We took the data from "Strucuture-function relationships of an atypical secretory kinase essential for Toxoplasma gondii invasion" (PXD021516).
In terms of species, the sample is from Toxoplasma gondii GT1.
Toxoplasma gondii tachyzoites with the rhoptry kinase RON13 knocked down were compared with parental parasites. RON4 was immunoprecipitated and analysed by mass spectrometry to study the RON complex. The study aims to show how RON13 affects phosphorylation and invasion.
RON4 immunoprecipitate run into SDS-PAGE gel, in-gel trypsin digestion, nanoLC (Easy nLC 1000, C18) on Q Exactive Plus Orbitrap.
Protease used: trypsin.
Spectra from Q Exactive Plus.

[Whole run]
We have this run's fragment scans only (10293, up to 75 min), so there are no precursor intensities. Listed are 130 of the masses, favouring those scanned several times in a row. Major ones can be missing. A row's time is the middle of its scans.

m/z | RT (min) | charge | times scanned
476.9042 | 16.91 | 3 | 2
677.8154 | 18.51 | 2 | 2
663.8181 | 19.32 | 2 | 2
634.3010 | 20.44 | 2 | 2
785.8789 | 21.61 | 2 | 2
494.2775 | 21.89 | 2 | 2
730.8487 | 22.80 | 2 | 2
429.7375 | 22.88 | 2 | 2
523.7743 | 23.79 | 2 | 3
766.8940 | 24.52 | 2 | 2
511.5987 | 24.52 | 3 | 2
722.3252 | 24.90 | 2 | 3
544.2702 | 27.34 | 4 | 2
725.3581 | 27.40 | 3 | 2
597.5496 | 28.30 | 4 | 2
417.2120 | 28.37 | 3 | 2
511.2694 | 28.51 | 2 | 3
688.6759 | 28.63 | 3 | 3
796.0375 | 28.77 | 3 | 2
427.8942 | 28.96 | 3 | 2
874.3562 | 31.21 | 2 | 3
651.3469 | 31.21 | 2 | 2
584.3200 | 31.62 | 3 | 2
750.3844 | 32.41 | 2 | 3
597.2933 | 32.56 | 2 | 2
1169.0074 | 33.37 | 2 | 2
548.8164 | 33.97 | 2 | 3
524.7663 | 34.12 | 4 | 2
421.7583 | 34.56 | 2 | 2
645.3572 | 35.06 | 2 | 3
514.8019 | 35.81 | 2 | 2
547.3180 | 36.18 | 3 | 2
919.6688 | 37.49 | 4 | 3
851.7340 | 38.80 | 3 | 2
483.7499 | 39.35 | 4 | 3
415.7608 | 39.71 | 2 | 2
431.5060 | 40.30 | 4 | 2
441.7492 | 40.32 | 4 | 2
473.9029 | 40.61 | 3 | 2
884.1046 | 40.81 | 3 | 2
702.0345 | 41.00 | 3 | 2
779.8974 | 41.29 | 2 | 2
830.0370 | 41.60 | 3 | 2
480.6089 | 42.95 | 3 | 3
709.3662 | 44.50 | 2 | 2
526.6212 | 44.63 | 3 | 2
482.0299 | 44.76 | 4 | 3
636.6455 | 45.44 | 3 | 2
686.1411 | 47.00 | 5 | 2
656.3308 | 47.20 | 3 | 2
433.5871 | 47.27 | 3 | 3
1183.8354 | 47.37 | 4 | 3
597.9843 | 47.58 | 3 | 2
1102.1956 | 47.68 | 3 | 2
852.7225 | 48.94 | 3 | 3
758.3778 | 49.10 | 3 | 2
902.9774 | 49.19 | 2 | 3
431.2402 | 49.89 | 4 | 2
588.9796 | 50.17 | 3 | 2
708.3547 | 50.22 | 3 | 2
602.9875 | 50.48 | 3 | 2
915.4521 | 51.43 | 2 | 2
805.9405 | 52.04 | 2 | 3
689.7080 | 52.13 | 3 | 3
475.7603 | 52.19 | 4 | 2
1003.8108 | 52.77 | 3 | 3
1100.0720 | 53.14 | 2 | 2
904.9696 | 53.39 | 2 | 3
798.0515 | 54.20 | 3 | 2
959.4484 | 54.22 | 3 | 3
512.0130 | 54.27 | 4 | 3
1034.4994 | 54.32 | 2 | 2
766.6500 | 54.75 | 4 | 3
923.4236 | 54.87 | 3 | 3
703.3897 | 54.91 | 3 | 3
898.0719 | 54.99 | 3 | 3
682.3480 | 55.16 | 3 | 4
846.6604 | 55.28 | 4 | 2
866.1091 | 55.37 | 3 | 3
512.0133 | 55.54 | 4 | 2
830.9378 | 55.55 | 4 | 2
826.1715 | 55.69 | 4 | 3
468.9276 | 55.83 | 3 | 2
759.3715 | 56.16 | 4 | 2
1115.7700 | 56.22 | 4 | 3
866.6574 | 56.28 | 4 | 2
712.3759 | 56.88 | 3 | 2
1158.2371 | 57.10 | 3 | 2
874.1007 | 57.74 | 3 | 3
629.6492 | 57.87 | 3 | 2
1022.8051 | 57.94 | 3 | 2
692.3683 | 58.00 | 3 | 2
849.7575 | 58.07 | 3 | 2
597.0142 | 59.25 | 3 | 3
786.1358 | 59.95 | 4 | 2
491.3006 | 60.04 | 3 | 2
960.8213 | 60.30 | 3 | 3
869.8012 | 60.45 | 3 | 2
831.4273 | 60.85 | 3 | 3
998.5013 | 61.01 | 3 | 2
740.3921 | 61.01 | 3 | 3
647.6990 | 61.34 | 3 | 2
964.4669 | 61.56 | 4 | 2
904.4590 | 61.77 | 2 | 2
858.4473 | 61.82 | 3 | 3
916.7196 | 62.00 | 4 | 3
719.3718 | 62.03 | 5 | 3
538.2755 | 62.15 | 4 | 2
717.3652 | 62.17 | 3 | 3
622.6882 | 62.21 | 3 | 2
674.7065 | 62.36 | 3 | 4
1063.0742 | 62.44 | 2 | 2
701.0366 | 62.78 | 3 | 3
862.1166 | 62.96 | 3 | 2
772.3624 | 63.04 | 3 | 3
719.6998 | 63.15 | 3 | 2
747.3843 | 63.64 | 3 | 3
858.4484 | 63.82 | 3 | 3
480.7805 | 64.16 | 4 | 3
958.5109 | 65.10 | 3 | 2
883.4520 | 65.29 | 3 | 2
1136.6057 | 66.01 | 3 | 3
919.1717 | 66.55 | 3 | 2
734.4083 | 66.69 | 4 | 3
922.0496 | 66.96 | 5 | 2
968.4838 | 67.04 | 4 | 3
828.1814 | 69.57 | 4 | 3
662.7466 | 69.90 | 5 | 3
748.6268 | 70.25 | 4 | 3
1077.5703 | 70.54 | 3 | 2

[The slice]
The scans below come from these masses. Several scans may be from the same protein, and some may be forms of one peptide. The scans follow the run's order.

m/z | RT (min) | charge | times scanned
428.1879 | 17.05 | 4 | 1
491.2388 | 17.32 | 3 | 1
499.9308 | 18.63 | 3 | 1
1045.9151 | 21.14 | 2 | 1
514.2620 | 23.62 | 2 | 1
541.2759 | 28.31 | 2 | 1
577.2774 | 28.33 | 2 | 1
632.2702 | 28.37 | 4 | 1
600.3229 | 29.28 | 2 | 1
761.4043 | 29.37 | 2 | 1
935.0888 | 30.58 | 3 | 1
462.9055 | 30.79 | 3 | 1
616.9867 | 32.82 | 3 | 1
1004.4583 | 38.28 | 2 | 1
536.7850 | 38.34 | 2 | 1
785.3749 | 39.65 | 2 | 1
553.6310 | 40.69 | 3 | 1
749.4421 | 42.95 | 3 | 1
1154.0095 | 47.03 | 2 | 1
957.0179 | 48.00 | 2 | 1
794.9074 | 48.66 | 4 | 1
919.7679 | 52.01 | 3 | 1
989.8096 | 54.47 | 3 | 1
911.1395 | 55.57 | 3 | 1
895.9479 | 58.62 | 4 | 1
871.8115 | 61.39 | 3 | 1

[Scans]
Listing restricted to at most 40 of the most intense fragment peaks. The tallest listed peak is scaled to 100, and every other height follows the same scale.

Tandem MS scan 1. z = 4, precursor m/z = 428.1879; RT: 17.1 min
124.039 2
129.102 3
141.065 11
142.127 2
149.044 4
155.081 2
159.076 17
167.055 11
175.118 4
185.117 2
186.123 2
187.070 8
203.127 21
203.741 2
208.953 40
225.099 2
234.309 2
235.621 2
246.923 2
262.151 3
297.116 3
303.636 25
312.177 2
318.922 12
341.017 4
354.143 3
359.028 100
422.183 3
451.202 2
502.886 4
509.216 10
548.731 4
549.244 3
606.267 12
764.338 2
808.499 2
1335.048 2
Explained peaks: 175.118 = y1 +R; 262.151 = y2 +S; 422.183 = y3 +C(cam); 509.216 = y4 +S; 606.267 = y5 +P; 303.636 = y5++; 548.731 = y9++; 187.070 = b2 +GE; 297.116 = b3-H2O; 159.076 = a2; 354.143 = int HTD
Rank 1: GEQADIHTDHPSC(cam)SR
Estimated confidence: 99%
Protein: PPIC-type PPIASE domain-containing protein (TGGT1_228040, S7W5V7)

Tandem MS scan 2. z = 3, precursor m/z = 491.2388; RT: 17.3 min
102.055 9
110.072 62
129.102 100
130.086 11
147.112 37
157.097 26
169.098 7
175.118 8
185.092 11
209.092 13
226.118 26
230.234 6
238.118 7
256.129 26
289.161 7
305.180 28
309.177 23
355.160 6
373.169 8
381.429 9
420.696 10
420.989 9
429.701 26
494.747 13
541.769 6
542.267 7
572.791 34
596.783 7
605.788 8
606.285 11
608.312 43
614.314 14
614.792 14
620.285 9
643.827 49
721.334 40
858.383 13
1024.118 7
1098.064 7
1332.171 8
Explained peaks: 147.112 = y1 +K; 305.180 = y3 +SA; 620.285 = y6 +AED; 721.334 = y7 +T; 858.383 = y8 +H; 429.701 = y8++; 614.792 = y12++; 373.169 = b3 +DKE; 614.314 = b6 +AAV; 129.102 = y1-H2O; 130.086 = y1-NH3; 420.696 = y8-H2O++; 605.788 = y12-H2O++; 606.285 = y12-NH3++; 226.118 = b2-H2O; 355.160 = b3-H2O; 102.055 = immonium E; 110.072 = immonium H
Rank 1: DKEAAVHTAEDSAK
Estimated confidence: 99%
Protein: WD domain, G-beta repeat-containing protein (TGGT1_319570, S7UK59)

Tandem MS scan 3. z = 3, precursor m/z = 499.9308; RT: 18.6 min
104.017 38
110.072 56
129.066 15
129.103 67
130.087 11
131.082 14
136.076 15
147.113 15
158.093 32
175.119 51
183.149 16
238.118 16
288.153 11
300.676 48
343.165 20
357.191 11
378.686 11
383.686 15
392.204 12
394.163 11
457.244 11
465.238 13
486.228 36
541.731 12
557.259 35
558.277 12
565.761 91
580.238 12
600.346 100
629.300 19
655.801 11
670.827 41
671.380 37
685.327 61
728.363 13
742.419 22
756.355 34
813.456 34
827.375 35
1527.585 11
Explained peaks: 175.119 = y1 +R; 600.346 = y5; 300.676 = y5++; 671.380 = y6 +A; 742.419 = y7 +A; 813.456 = y8 +A; 357.191 = b3 +RAE; 486.228 = b4 +E; 557.259 = b5 +A; 685.327 = b6 +Q; 343.165 = b6++; 756.355 = b7 +A; 378.686 = b7++; 158.093 = y1-NH3; 728.363 = a7
Rank 1: RAEEAQAAAPQTVR
Estimated confidence: 99%
Protein: WD domain, G-beta repeat-containing protein (TGRH88_076490, A0A7J6K469)

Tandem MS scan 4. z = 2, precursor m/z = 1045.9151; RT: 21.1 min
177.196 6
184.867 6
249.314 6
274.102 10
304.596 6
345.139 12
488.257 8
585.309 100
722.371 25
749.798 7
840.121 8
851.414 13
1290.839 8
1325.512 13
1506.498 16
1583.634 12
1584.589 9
Explained peaks: 488.257 = y4; 585.309 = y5 +P; 722.371 = y6 +H; 851.414 = y7 +E; 1325.512 = y11; 1583.634 = y13 +EE; 274.102 = b3 +SGE; 345.139 = b4 +A; 1506.498 = b13
Rank 1: SGEAYEEDDEDEHPGQQR
Estimated confidence: 90%
Protein: Putative DnaJ family chaperone (TGGT1_311240, S7UT35)

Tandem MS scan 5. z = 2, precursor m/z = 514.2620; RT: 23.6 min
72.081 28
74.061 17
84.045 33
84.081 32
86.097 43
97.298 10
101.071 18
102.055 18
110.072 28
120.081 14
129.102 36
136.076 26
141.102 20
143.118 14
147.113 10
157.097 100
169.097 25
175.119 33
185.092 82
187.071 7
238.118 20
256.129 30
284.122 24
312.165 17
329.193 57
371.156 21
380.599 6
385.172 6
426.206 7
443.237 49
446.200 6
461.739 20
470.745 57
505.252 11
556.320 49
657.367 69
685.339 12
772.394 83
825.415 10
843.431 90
Explained peaks: 175.119 = y1 +R; 329.193 = y3 +PG; 443.237 = y4 +N; 556.320 = y5 +L; 657.367 = y6 +T; 772.394 = y7 +D; 843.431 = y8 +A; 470.745 = y9++ +P; 185.092 = b2 +SP; 256.129 = b3 +A; 371.156 = b4 +D; 312.165 = y3-NH3; 426.206 = y4-NH3; 825.415 = y8-H2O; 461.739 = y9-H2O++; 238.118 = b3-H2O; 157.097 = a2; 505.252 = precursor-H2O++; 141.102 = int PA-CO; 169.097 = int PA; 187.071 = int AD; 284.122 = int PAD; 385.172 = int PADT; 74.061 = immonium T; 86.097 = immonium L/I
Rank 1: SPADTLNPGR
Estimated confidence: 99%
Protein: C2 domain-containing protein (TGGT1_203240, S7UV81)

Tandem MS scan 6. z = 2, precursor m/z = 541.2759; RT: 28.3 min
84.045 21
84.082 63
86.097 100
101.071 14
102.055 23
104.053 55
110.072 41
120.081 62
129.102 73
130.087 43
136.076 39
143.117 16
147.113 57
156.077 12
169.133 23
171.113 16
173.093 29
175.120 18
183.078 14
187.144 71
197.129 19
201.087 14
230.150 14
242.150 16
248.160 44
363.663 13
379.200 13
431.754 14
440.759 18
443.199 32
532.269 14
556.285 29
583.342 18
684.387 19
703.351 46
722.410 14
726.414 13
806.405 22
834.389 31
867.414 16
Explained peaks: 147.113 = y1 +K; 248.160 = y2 +T; 379.200 = y3 +M; 443.199 = b4; 556.285 = b5 +L; 703.351 = b6 +F; 834.389 = b7 +M; 129.102 = y1-H2O; 130.087 = y1-NH3; 230.150 = y2-H2O; 532.269 = precursor-H2O++; 84.082 = immonium K-NH3; 86.097 = immonium L/I; 104.053 = immonium M; 120.081 = immonium F
Rank 1: RGNDLFMTK
Estimated confidence: 99%
Protein: Putative DnaJ family chaperone (TGGT1_311240, S7UT35)

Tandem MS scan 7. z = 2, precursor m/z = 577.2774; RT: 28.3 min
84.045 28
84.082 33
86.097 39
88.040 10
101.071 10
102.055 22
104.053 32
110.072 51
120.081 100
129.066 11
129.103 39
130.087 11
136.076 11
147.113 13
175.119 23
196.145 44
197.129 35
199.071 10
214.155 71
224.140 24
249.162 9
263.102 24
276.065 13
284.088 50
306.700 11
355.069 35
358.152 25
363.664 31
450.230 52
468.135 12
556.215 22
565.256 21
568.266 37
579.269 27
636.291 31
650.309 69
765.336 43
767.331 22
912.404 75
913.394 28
Explained peaks: 175.119 = y1 +R; 450.230 = y4 +TSS; 579.269 = y5 +E; 650.309 = y6 +A; 765.336 = y7 +D; 912.404 = y8 +F; 224.140 = b2-H2O; 101.071 = a1; 214.155 = a2; 568.266 = precursor-H2O++; 263.102 = int FD; 84.045 = immonium E-H2O; 86.097 = immonium L/I; 88.040 = immonium D; 102.055 = immonium E; 120.081 = immonium F
Rank 1: QIFDAETSSR
Estimated confidence: 99%
Protein: C2 domain-containing protein (TGGT1_203240, S7UV81)

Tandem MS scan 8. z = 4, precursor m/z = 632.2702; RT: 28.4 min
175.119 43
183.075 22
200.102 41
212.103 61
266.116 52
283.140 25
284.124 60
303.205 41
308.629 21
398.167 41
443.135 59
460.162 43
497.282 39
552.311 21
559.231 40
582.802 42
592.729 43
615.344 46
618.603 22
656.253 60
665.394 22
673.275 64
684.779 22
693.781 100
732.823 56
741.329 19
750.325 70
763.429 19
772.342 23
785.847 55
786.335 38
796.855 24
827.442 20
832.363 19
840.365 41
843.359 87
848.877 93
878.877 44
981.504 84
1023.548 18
Explained peaks: 303.205 = y3 +GVK; 497.282 = y5 +GH; 772.342 = y7 +C(cam)D; 592.729 = y10++ +C(cam)HD; 693.781 = y12++ +TT; 750.325 = y13++ +L; 785.847 = y14++ +A; 843.359 = y15++ +D; 878.877 = y16++ +A; 618.603 = y17+++ +P; 460.162 = b4; 559.231 = b5 +V; 673.275 = b7 +GG; 684.779 = y12-H2O++; 443.135 = b4-NH3; 656.253 = b7-NH3; 212.103 = int GGP; 283.140 = int GGPA; 284.124 = int PAD
Rank 1: QC(cam)NGVGGPADALTTC(cam)HDC(cam)DGHGVK
Estimated confidence: 99%
Protein: Putative DnaJ family chaperone (TGGT1_311240, S7UT35)

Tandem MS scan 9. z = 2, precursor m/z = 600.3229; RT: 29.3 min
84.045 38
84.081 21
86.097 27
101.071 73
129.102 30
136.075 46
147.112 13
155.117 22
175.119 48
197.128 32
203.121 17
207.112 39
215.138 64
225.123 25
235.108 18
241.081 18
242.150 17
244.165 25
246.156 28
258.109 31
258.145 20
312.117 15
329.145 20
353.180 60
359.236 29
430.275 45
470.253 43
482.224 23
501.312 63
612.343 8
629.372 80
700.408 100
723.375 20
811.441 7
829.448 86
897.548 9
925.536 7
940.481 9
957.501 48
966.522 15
Explained peaks: 175.119 = y1 +R; 246.156 = y2 +A; 359.236 = y3 +L; 430.275 = y4 +A; 501.312 = y5 +A; 629.372 = y6 +Q; 700.408 = y7 +A; 829.448 = y8 +E; 957.501 = y9 +Q; 612.343 = y6-NH3; 811.441 = y8-H2O; 940.481 = y9-NH3; 470.253 = y9-H2O++; 225.123 = b2-H2O; 353.180 = b3-H2O; 482.224 = b4-H2O; 215.138 = a2; 242.150 = int LQ; 258.109 = int QE; 329.145 = int QEA; 84.045 = immonium E-H2O; 86.097 = immonium L/I; 101.071 = immonium Q
Rank 1: ELQEAQAALAR
Estimated confidence: 99%
Protein: SAC3/GANP family protein (TGGT1_250830, S7V0I3)

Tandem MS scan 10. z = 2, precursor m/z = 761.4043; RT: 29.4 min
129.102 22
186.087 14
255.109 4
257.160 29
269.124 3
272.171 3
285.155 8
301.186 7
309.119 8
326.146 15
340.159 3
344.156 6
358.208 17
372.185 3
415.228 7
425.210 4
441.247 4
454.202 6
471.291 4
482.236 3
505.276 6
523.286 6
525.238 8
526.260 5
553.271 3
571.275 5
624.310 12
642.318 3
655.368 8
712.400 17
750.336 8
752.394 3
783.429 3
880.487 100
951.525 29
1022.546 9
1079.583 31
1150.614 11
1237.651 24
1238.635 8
Explained peaks: 301.186 = y3 +PGK; 358.208 = y4 +G; 471.291 = y5 +L; 655.368 = y7 +PS; 712.400 = y8 +G; 783.429 = y9 +A; 880.487 = y10 +P; 951.525 = y11 +A; 1079.583 = y13 +GA; 1150.614 = y14 +A; 1237.651 = y15 +S; 186.087 = b3 +GAG; 285.155 = b4 +V; 372.185 = b5 +S; 571.275 = b8 +AGA; 642.318 = b9 +A; 129.102 = y1-H2O; 425.210 = b6-H2O; 482.236 = b7-H2O; 553.271 = b8-H2O; 624.310 = b9-H2O; 257.160 = a4; 752.394 = precursor-H2O++; 523.286 = int PAGPSL
Rank 1: GAGVSAGAAPAGPSLGPGK
Estimated confidence: 99%
Protein: WD domain, G-beta repeat-containing protein (TGRH88_076490, A0A7J6K469)

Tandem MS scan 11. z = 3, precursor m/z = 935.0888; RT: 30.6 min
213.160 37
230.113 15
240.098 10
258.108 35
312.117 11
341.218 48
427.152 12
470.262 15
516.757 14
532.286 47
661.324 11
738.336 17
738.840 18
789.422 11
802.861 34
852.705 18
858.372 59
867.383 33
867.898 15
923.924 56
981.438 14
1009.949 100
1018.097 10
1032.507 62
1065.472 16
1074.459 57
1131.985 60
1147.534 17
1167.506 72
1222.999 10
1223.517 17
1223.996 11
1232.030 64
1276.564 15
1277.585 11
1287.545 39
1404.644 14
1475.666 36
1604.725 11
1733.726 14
Explained peaks: 532.286 = y5; 661.324 = y6 +E; 789.422 = y7 +K; 1032.507 = y10 +GGE; 516.757 = y10++; 1147.534 = y11 +D; 1276.564 = y12 +E; 1404.644 = y13 +Q; 1475.666 = y14 +A; 738.336 = y14++; 1604.725 = y15 +E; 802.861 = y15++; 867.383 = y16++ +E; 923.924 = y17++ +L; 981.438 = y18++ +D; 1009.949 = y19++ +G; 1074.459 = y20++ +E; 1131.985 = y21++ +D; 1167.506 = y22++ +A; 1232.030 = y23++ +E; 213.160 = b2 +VL; 341.218 = b3 +Q; 470.262 = b4 +E; 858.372 = y16-H2O++; 1065.472 = y20-H2O++; 1223.517 = y23-NH3++; 1287.545 = y24-NH3++; 230.113 = int QT; 240.098 = int QE-H2O; 258.108 = int QE; 738.840 = y14++ iso1
Rank 1: VLQEADEGDLEEAQEDGGEKEGQTAR
Estimated confidence: 99%
Protein: RNA recognition motif-containing protein (TGGT1_215230, S7VYN7)

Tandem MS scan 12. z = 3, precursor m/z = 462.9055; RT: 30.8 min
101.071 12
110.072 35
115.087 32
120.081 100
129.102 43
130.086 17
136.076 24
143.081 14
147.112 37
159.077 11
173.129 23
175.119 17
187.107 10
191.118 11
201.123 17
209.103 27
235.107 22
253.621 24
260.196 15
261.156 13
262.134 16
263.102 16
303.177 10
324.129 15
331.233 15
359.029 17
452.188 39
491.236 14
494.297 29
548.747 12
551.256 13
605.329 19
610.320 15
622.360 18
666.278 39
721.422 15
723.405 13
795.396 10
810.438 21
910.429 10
Explained peaks: 147.112 = y1 +K; 260.196 = y2 +L; 331.233 = y3 +A; 494.297 = y4 +Y; 622.360 = y5 +Q; 721.422 = y6 +V; 209.103 = b2 +AH; 324.129 = b3 +D; 452.188 = b4 +Q; 551.256 = b5 +V; 666.278 = b6 +D; 129.102 = y1-H2O; 130.086 = y1-NH3; 605.329 = y5-NH3; 235.107 = int YA; 101.071 = immonium Q; 110.072 = immonium H; 136.076 = immonium Y
Rank 1: AHDQVDVQYALK
Estimated confidence: 99%
Protein: SAC3/GANP family protein (TGGT1_250830, S7V0I3)

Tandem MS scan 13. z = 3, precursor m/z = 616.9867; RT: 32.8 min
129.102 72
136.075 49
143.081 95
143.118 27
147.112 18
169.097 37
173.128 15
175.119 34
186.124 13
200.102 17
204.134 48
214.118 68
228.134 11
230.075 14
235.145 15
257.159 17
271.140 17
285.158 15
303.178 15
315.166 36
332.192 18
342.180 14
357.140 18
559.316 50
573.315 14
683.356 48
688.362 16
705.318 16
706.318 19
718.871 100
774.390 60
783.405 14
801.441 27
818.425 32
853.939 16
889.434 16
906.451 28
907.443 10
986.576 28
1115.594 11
Explained peaks: 147.112 = y1 +K; 204.134 = y2 +G; 332.192 = y3 +Q; 559.316 = y6 +GAV; 688.362 = y7 +E; 801.441 = y8 +L; 986.576 = y10 +GK; 1115.594 = y11 +E; 683.356 = y13++ +SY; 718.871 = y14++ +A; 818.425 = y16++ +AQ; 853.939 = y17++ +A; 143.081 = b2 +AA; 214.118 = b3 +A; 285.158 = b4 +A; 129.102 = y1-H2O; 315.166 = y3-NH3; 774.390 = y15-NH3++; 186.124 = a3; 257.159 = a4; 200.102 = int AQ; 228.134 = int VQ; 271.140 = int AAQ; 136.075 = immonium Y
Rank 1: AAAAQASYEGKLEGAVQGK
Estimated confidence: 99%
Protein: glutamate--tRNA ligase (TGGT1_263870, S7WDQ1)

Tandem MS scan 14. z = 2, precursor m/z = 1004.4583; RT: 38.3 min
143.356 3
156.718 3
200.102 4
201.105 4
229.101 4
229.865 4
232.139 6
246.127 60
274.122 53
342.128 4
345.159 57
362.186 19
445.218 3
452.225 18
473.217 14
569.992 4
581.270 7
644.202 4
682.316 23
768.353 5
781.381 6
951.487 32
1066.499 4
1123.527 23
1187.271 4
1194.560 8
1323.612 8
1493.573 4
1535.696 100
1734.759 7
Explained peaks: 232.139 = y2 +GR; 452.225 = y4 +GY; 581.270 = y5 +E; 682.316 = y6 +T; 781.381 = y7 +V; 951.487 = y9 +GL; 1066.499 = y10 +D; 1123.527 = y11 +G; 1194.560 = y12 +A; 1323.612 = y13 +E; 1535.696 = y15 +PD; 768.353 = y15++; 1734.759 = y17 +AQ; 274.122 = b2 +C(cam)L; 345.159 = b3 +A; 473.217 = b4 +Q; 246.127 = a2; 200.102 = int AQ; 342.128 = int PDE
Rank 1: C(cam)LAQPDEAGDGLVTEGYGR
Estimated confidence: 99%
Protein: C2 domain-containing protein (TGGT1_203240, S7UV81)

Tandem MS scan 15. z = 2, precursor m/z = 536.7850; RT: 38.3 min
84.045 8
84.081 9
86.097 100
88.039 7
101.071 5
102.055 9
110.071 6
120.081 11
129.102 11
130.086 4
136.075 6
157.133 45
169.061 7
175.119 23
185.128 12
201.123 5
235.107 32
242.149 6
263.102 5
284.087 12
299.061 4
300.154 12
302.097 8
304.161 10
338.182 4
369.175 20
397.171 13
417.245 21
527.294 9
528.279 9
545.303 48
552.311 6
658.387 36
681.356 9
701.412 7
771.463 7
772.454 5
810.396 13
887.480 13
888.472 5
Explained peaks: 175.119 = y1 +R; 304.161 = y2 +E; 417.245 = y3 +L; 545.303 = y4 +Q; 658.387 = y5 +L; 771.463 = y6 +L; 302.097 = b3 +EGD; 527.294 = y4-H2O; 169.061 = b2-H2O; 284.087 = b3-H2O; 397.171 = b4-H2O; 102.055 = a1; 242.149 = int LQ; 84.045 = immonium E-H2O; 86.097 = immonium L/I; 88.039 = immonium D; 101.071 = immonium Q
Rank 1: EGDLLQLER
Estimated confidence: 99%
Protein: glutamate--tRNA ligase (TGGT1_263870, S7WDQ1)

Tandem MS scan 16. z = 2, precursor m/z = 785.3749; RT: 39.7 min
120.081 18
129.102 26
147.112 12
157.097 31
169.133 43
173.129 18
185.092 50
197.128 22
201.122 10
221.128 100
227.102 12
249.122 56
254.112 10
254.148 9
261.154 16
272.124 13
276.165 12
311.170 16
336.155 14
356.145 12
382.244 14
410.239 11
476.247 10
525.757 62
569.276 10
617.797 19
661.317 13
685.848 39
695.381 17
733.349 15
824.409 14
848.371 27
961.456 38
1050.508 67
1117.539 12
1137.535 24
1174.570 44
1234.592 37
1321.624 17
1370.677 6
Explained peaks: 147.112 = y1 +K; 261.154 = y2 +N; 695.381 = y6; 824.409 = y7 +E; 1050.508 = y9 +PE; 525.757 = y9++; 1137.535 = y10 +S; 569.276 = y10++; 1234.592 = y11 +P; 617.797 = y11++; 1321.624 = y12 +S; 661.317 = y12++; 249.122 = b2 +TF; 336.155 = b3 +S; 129.102 = y1-H2O; 221.128 = a2; 157.097 = int SP-CO; 185.092 = int SP; 227.102 = int PE; 254.112 = int SPS-H2O; 272.124 = int SPS; 356.145 = int PEE; 120.081 = immonium F
Rank 1: TFSPSPEESFSLNK
Estimated confidence: 99%
Protein: WD domain, G-beta repeat-containing protein (TGGT1_319570, S7UK59)
Probable second peptide in the scan: TVPVGGVLDAADAETR, 2+, precursor 785.91. Ions: 201.122 = b2; 276.165 = y2; 476.247 = y4; 733.349 = y7; 848.371 = y8; 961.456 = y9; 1117.539 = y11; 1174.570 = y12

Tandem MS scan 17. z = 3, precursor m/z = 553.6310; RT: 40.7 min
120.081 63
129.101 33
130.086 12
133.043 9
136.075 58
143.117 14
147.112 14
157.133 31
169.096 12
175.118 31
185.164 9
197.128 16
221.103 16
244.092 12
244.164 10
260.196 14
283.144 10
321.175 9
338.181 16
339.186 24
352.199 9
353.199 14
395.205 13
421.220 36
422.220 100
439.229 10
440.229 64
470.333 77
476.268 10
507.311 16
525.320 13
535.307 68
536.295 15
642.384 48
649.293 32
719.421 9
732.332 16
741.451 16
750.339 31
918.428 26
Explained peaks: 147.112 = y1 +K; 260.196 = y2 +L; 470.333 = y4 +PL; 642.384 = y6 +GD; 741.451 = y7 +V; 649.293 = b5; 750.339 = b6 +T; 918.428 = b8 +PA; 129.101 = y1-H2O; 130.086 = y1-NH3; 732.332 = b6-H2O; 120.081 = immonium F
Rank 1: ETRFDTPAVGDPLLK
Estimated confidence: 99%
Protein: glutamate--tRNA ligase (TGGT1_263870, S7WDQ1)

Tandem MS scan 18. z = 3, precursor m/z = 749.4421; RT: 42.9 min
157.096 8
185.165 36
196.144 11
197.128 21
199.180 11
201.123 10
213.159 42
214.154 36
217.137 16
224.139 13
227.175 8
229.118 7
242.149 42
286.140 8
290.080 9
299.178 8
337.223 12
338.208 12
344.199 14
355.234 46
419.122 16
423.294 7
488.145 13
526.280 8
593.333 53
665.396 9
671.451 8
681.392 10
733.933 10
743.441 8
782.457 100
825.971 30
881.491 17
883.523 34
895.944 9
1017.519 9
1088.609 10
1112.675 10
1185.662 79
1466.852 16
Explained peaks: 671.451 = y6; 883.523 = y8 +PD; 1112.675 = y10 +TK; 1466.852 = y14; 733.933 = y14++; 782.457 = y15++ +P; 825.971 = y16++ +S; 242.149 = b2 +QL; 355.234 = b3 +L; 881.491 = y17-NH3++; 224.139 = b2-H2O; 337.223 = b3-H2O; 338.208 = b3-NH3; 665.396 = b6-H2O; 214.154 = a2; 743.441 = precursor-H2O+++; 199.180 = int LL-CO; 201.123 = int TV; 227.175 = int LL; 286.140 = int DAV
Rank 1: QLLIQSPPGTVTKPDAVQIIK
Estimated confidence: 90%
Protein: Putative DnaJ family chaperone (TGGT1_311240, S7UT35)

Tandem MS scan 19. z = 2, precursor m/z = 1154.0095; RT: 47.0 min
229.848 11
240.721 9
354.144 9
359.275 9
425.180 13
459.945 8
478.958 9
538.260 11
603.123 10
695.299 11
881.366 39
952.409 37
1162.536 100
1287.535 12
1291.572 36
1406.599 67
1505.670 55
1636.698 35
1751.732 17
Explained peaks: 695.299 = y5; 881.366 = y7 +GE; 952.409 = y8 +A; 1162.536 = y10 +PL; 1291.572 = y11 +E; 1406.599 = y12 +D; 1505.670 = y13 +V; 1636.698 = y14 +M; 1751.732 = y15 +D; 538.260 = b7-H2O
Rank 1: GLEGGAADMVDEPLAGEEDFER
Estimated confidence: 90%
Protein: SAC3/GANP family protein (TGGT1_250830, S7V0I3)

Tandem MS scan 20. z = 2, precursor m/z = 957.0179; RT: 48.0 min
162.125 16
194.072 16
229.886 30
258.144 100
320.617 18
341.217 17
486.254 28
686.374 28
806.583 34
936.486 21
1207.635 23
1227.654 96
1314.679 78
Explained peaks: 1227.654 = y12; 1314.679 = y13 +S; 258.144 = b3 +SAV; 486.254 = b5 +LD; 686.374 = b7 +IS; 341.217 = int AAVV
Rank 1: SAVLDISPEAINDTAAVVK
Estimated confidence: 60%
Lower-ranked matches: something else, 40%
Protein: C2 domain-containing protein (TGGT1_203240, S7UV81), if the peptide is right

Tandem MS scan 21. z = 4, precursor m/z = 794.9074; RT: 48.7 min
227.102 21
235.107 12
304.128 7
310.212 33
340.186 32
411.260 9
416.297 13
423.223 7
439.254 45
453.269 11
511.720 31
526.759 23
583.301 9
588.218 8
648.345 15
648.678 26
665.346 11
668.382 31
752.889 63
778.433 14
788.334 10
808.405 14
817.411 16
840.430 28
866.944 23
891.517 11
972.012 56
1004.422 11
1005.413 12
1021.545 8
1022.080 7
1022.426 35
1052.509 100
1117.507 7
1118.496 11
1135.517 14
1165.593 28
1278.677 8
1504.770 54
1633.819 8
Explained peaks: 1278.677 = y23++; 1504.770 = b14
Rank 1: EVASAYELLQSVDVLDLSRAGQEAWEAAR
Estimated confidence: 45%
Lower-ranked matches: something else, 55%
Protein: Dynein heavy chain, cytoplasmic (TGGT1_294550, S7VWW7), if the peptide is right

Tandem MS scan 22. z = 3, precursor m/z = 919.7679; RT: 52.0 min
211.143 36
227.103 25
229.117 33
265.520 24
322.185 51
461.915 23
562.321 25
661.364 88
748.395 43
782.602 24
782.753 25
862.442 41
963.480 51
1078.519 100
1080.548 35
Explained peaks: 322.185 = y2 +FR; 661.364 = y5 +PIE; 748.395 = y6 +S; 862.442 = y7 +N; 963.480 = y8 +T; 1078.519 = y9 +D; 229.117 = b2 +VE; 211.143 = int PI; 227.103 = int EP
Rank 1: VEGYFEPIATNSEEIDTNSPIEFR
Estimated confidence: 90%
Protein: Elongation factor G, mitochondrial (TGGT1_260170, S7WEH9)

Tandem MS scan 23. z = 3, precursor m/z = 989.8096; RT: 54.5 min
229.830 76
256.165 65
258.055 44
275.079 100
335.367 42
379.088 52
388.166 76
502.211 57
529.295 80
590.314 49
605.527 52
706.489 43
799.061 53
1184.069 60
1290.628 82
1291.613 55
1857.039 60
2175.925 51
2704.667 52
Explained peaks: 529.295 = y5; 1184.069 = y22++; 1290.628 = y24++ +NV; 275.079 = b2 +C(cam)N; 388.166 = b3 +L; 502.211 = b4 +N; 258.055 = b2-NH3
Rank 1: C(cam)NLNVTDLDGNSALHWAAMLNQPDAVK
Estimated confidence: 60%
Lower-ranked matches: something else, 40%
Protein: Ankyrin repeat-containing protein (TGGT1_216680, S7W0N7), if the peptide is right

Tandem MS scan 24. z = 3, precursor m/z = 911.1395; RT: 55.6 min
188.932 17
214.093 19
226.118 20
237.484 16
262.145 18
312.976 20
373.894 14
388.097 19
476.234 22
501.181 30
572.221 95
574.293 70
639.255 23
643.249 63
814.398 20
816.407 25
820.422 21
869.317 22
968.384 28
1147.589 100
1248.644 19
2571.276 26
Explained peaks: 814.398 = y6; 476.234 = y7++ +H; 1147.589 = y9 +PV; 574.293 = y9++; 1248.644 = y10 +T; 816.407 = b6
Rank 1: IPQYQWVQQAAGLTPVHIYEFSR
Estimated confidence: 60%
Lower-ranked matches: something else, 40%
Protein: glutamate--tRNA ligase (TGGT1_263870, S7WDQ1), if the peptide is right

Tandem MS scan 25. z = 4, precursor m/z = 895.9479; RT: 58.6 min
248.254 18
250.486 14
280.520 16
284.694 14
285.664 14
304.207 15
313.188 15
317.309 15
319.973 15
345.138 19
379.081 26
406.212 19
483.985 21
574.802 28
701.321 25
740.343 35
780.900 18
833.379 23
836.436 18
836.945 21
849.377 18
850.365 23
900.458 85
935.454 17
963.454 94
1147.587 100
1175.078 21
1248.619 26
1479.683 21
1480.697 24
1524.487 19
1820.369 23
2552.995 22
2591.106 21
Explained peaks: 701.321 = y5; 1147.587 = y9; 1248.619 = y10 +T; 780.900 = y14++; 345.138 = b3 +TNE; 850.365 = b7; 963.454 = b8 +I; 1479.683 = b12; 740.343 = b12++; 833.379 = b13++ +W; 836.436 = y15-NH3++; 900.458 = y16-NH3++; 935.454 = a8; 313.188 = int AAGL; 836.945 = y15-NH3++ iso1; 1480.697 = b12 iso1
Rank 1: TNEYADRIPQYQWVQQAAGLTPVHIYEFSR
Estimated confidence: 90%
Protein: glutamate--tRNA ligase (TGGT1_263870, S7WDQ1)

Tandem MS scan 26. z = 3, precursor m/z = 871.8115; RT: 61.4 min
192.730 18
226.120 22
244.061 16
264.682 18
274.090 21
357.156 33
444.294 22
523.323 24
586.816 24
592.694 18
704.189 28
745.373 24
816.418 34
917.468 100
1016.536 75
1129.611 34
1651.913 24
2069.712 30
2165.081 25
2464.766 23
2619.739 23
Explained peaks: 444.294 = y4; 745.373 = y7 +ADD; 816.418 = y8 +A; 917.468 = y9 +T; 1016.536 = y10 +V; 1129.611 = y11 +L; 1651.913 = y16; 357.156 = b3 +C(cam)PV; 586.816 = b11++; 523.323 = int PLLAQ
Rank 1: C(cam)PVNALAVHPLLAQLVTAADDGIVR
Estimated confidence: 90%
Protein: WD domain, G-beta repeat-containing protein (TGGT1_319570, S7UK59)

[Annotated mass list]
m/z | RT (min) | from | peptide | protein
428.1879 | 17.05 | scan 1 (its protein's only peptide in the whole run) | GEQADIHTDHPSC(cam)SR | PPIC-type PPIASE domain-containing protein (S7W5V7) (rests on one peptide)
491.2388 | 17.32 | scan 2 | DKEAAVHTAEDSAK | WD domain, G-beta repeat-containing protein (S7UK59)
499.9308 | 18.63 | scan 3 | RAEEAQAAAPQTVR | WD domain, G-beta repeat-containing protein (A0A7J6K469)
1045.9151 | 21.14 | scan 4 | SGEAYEEDDEDEHPGQQR | Putative DnaJ family chaperone (S7UT35)
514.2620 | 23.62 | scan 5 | SPADTLNPGR | C2 domain-containing protein (S7UV81)
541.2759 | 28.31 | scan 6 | RGNDLFMTK | Putative DnaJ family chaperone (S7UT35)
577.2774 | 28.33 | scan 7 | QIFDAETSSR | C2 domain-containing protein (S7UV81)
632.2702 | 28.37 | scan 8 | QC(cam)NGVGGPADALTTC(cam)HDC(cam)DGHGVK | Putative DnaJ family chaperone (S7UT35)
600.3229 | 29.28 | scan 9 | ELQEAQAALAR | SAC3/GANP family protein (S7V0I3)
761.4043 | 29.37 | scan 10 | GAGVSAGAAPAGPSLGPGK | WD domain, G-beta repeat-containing protein (A0A7J6K469)
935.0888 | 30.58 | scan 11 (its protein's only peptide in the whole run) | VLQEADEGDLEEAQEDGGEKEGQTAR | RNA recognition motif-containing protein (S7VYN7) (rests on one peptide)
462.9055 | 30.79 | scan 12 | AHDQVDVQYALK | SAC3/GANP family protein (S7V0I3)
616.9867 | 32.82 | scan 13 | AAAAQASYEGKLEGAVQGK | glutamate--tRNA ligase (S7WDQ1)
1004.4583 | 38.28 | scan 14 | C(cam)LAQPDEAGDGLVTEGYGR | C2 domain-containing protein (S7UV81)
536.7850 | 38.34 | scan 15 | EGDLLQLER | glutamate--tRNA ligase (S7WDQ1)
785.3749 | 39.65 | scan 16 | TFSPSPEESFSLNK | WD domain, G-beta repeat-containing protein (S7UK59)
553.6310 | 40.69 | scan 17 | ETRFDTPAVGDPLLK | glutamate--tRNA ligase (S7WDQ1)
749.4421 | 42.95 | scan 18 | QLLIQSPPGTVTKPDAVQIIK | Putative DnaJ family chaperone (S7UT35)
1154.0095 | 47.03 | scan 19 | GLEGGAADMVDEPLAGEEDFER | SAC3/GANP family protein (S7V0I3)
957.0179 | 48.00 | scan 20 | SAVLDISPEAINDTAAVVK (uncertain) | C2 domain-containing protein (S7UV81), if the peptide is right
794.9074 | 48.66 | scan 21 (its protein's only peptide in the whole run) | EVASAYELLQSVDVLDLSRAGQEAWEAAR (only a guess) | Dynein heavy chain, cytoplasmic (S7VWW7), if the peptide is right (rests on one peptide)
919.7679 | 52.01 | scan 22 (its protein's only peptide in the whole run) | VEGYFEPIATNSEEIDTNSPIEFR | Elongation factor G, mitochondrial (S7WEH9) (rests on one peptide)
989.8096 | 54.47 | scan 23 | C(cam)NLNVTDLDGNSALHWAAMLNQPDAVK (uncertain) | Ankyrin repeat-containing protein (S7W0N7), if the peptide is right
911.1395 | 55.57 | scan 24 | IPQYQWVQQAAGLTPVHIYEFSR (uncertain) | glutamate--tRNA ligase (S7WDQ1), if the peptide is right
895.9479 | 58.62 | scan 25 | TNEYADRIPQYQWVQQAAGLTPVHIYEFSR | glutamate--tRNA ligase (S7WDQ1)
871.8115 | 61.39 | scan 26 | C(cam)PVNALAVHPLLAQLVTAADDGIVR | WD domain, G-beta repeat-containing protein (S7UK59)

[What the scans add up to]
- Scans 2, 16 and 26: 3 peptides of WD domain, G-beta repeat-containing protein (TGGT1_319570, S7UK59). These scans cover residues 273-286, 308-332 and 454-467 of its 690 residues.
- Scans 3 and 10: 2 peptides of WD domain, G-beta repeat-containing protein (TGRH88_076490, A0A7J6K469). These scans cover residues 232-245 and 1513-1531 of its 2467 residues.
- Scans 4, 6, 8 and 18: 4 peptides of Putative DnaJ family chaperone (TGGT1_311240, S7UT35). These scans cover residues 158-181, 275-283, 305-325 and 403-420 of its 426 residues.
- Scans 5, 7 and 14: 3 peptides of C2 domain-containing protein (TGGT1_203240, S7UV81). These scans cover residues 59-68, 74-92 and 294-303 of its 739 residues. Scan 20 may belong here too.
- Scans 9, 12 and 19: 3 peptides of SAC3/GANP family protein (TGGT1_250830, S7V0I3). These scans cover residues 13-23, 90-111 and 235-246 of its 376 residues.
- Scans 13, 15, 17 and 25: 4 peptides of glutamate--tRNA ligase (TGGT1_263870, S7WDQ1). These scans cover residues 278-296, 496-525, 755-769 and 773-781 of its 828 residues. Scan 24 may belong here too.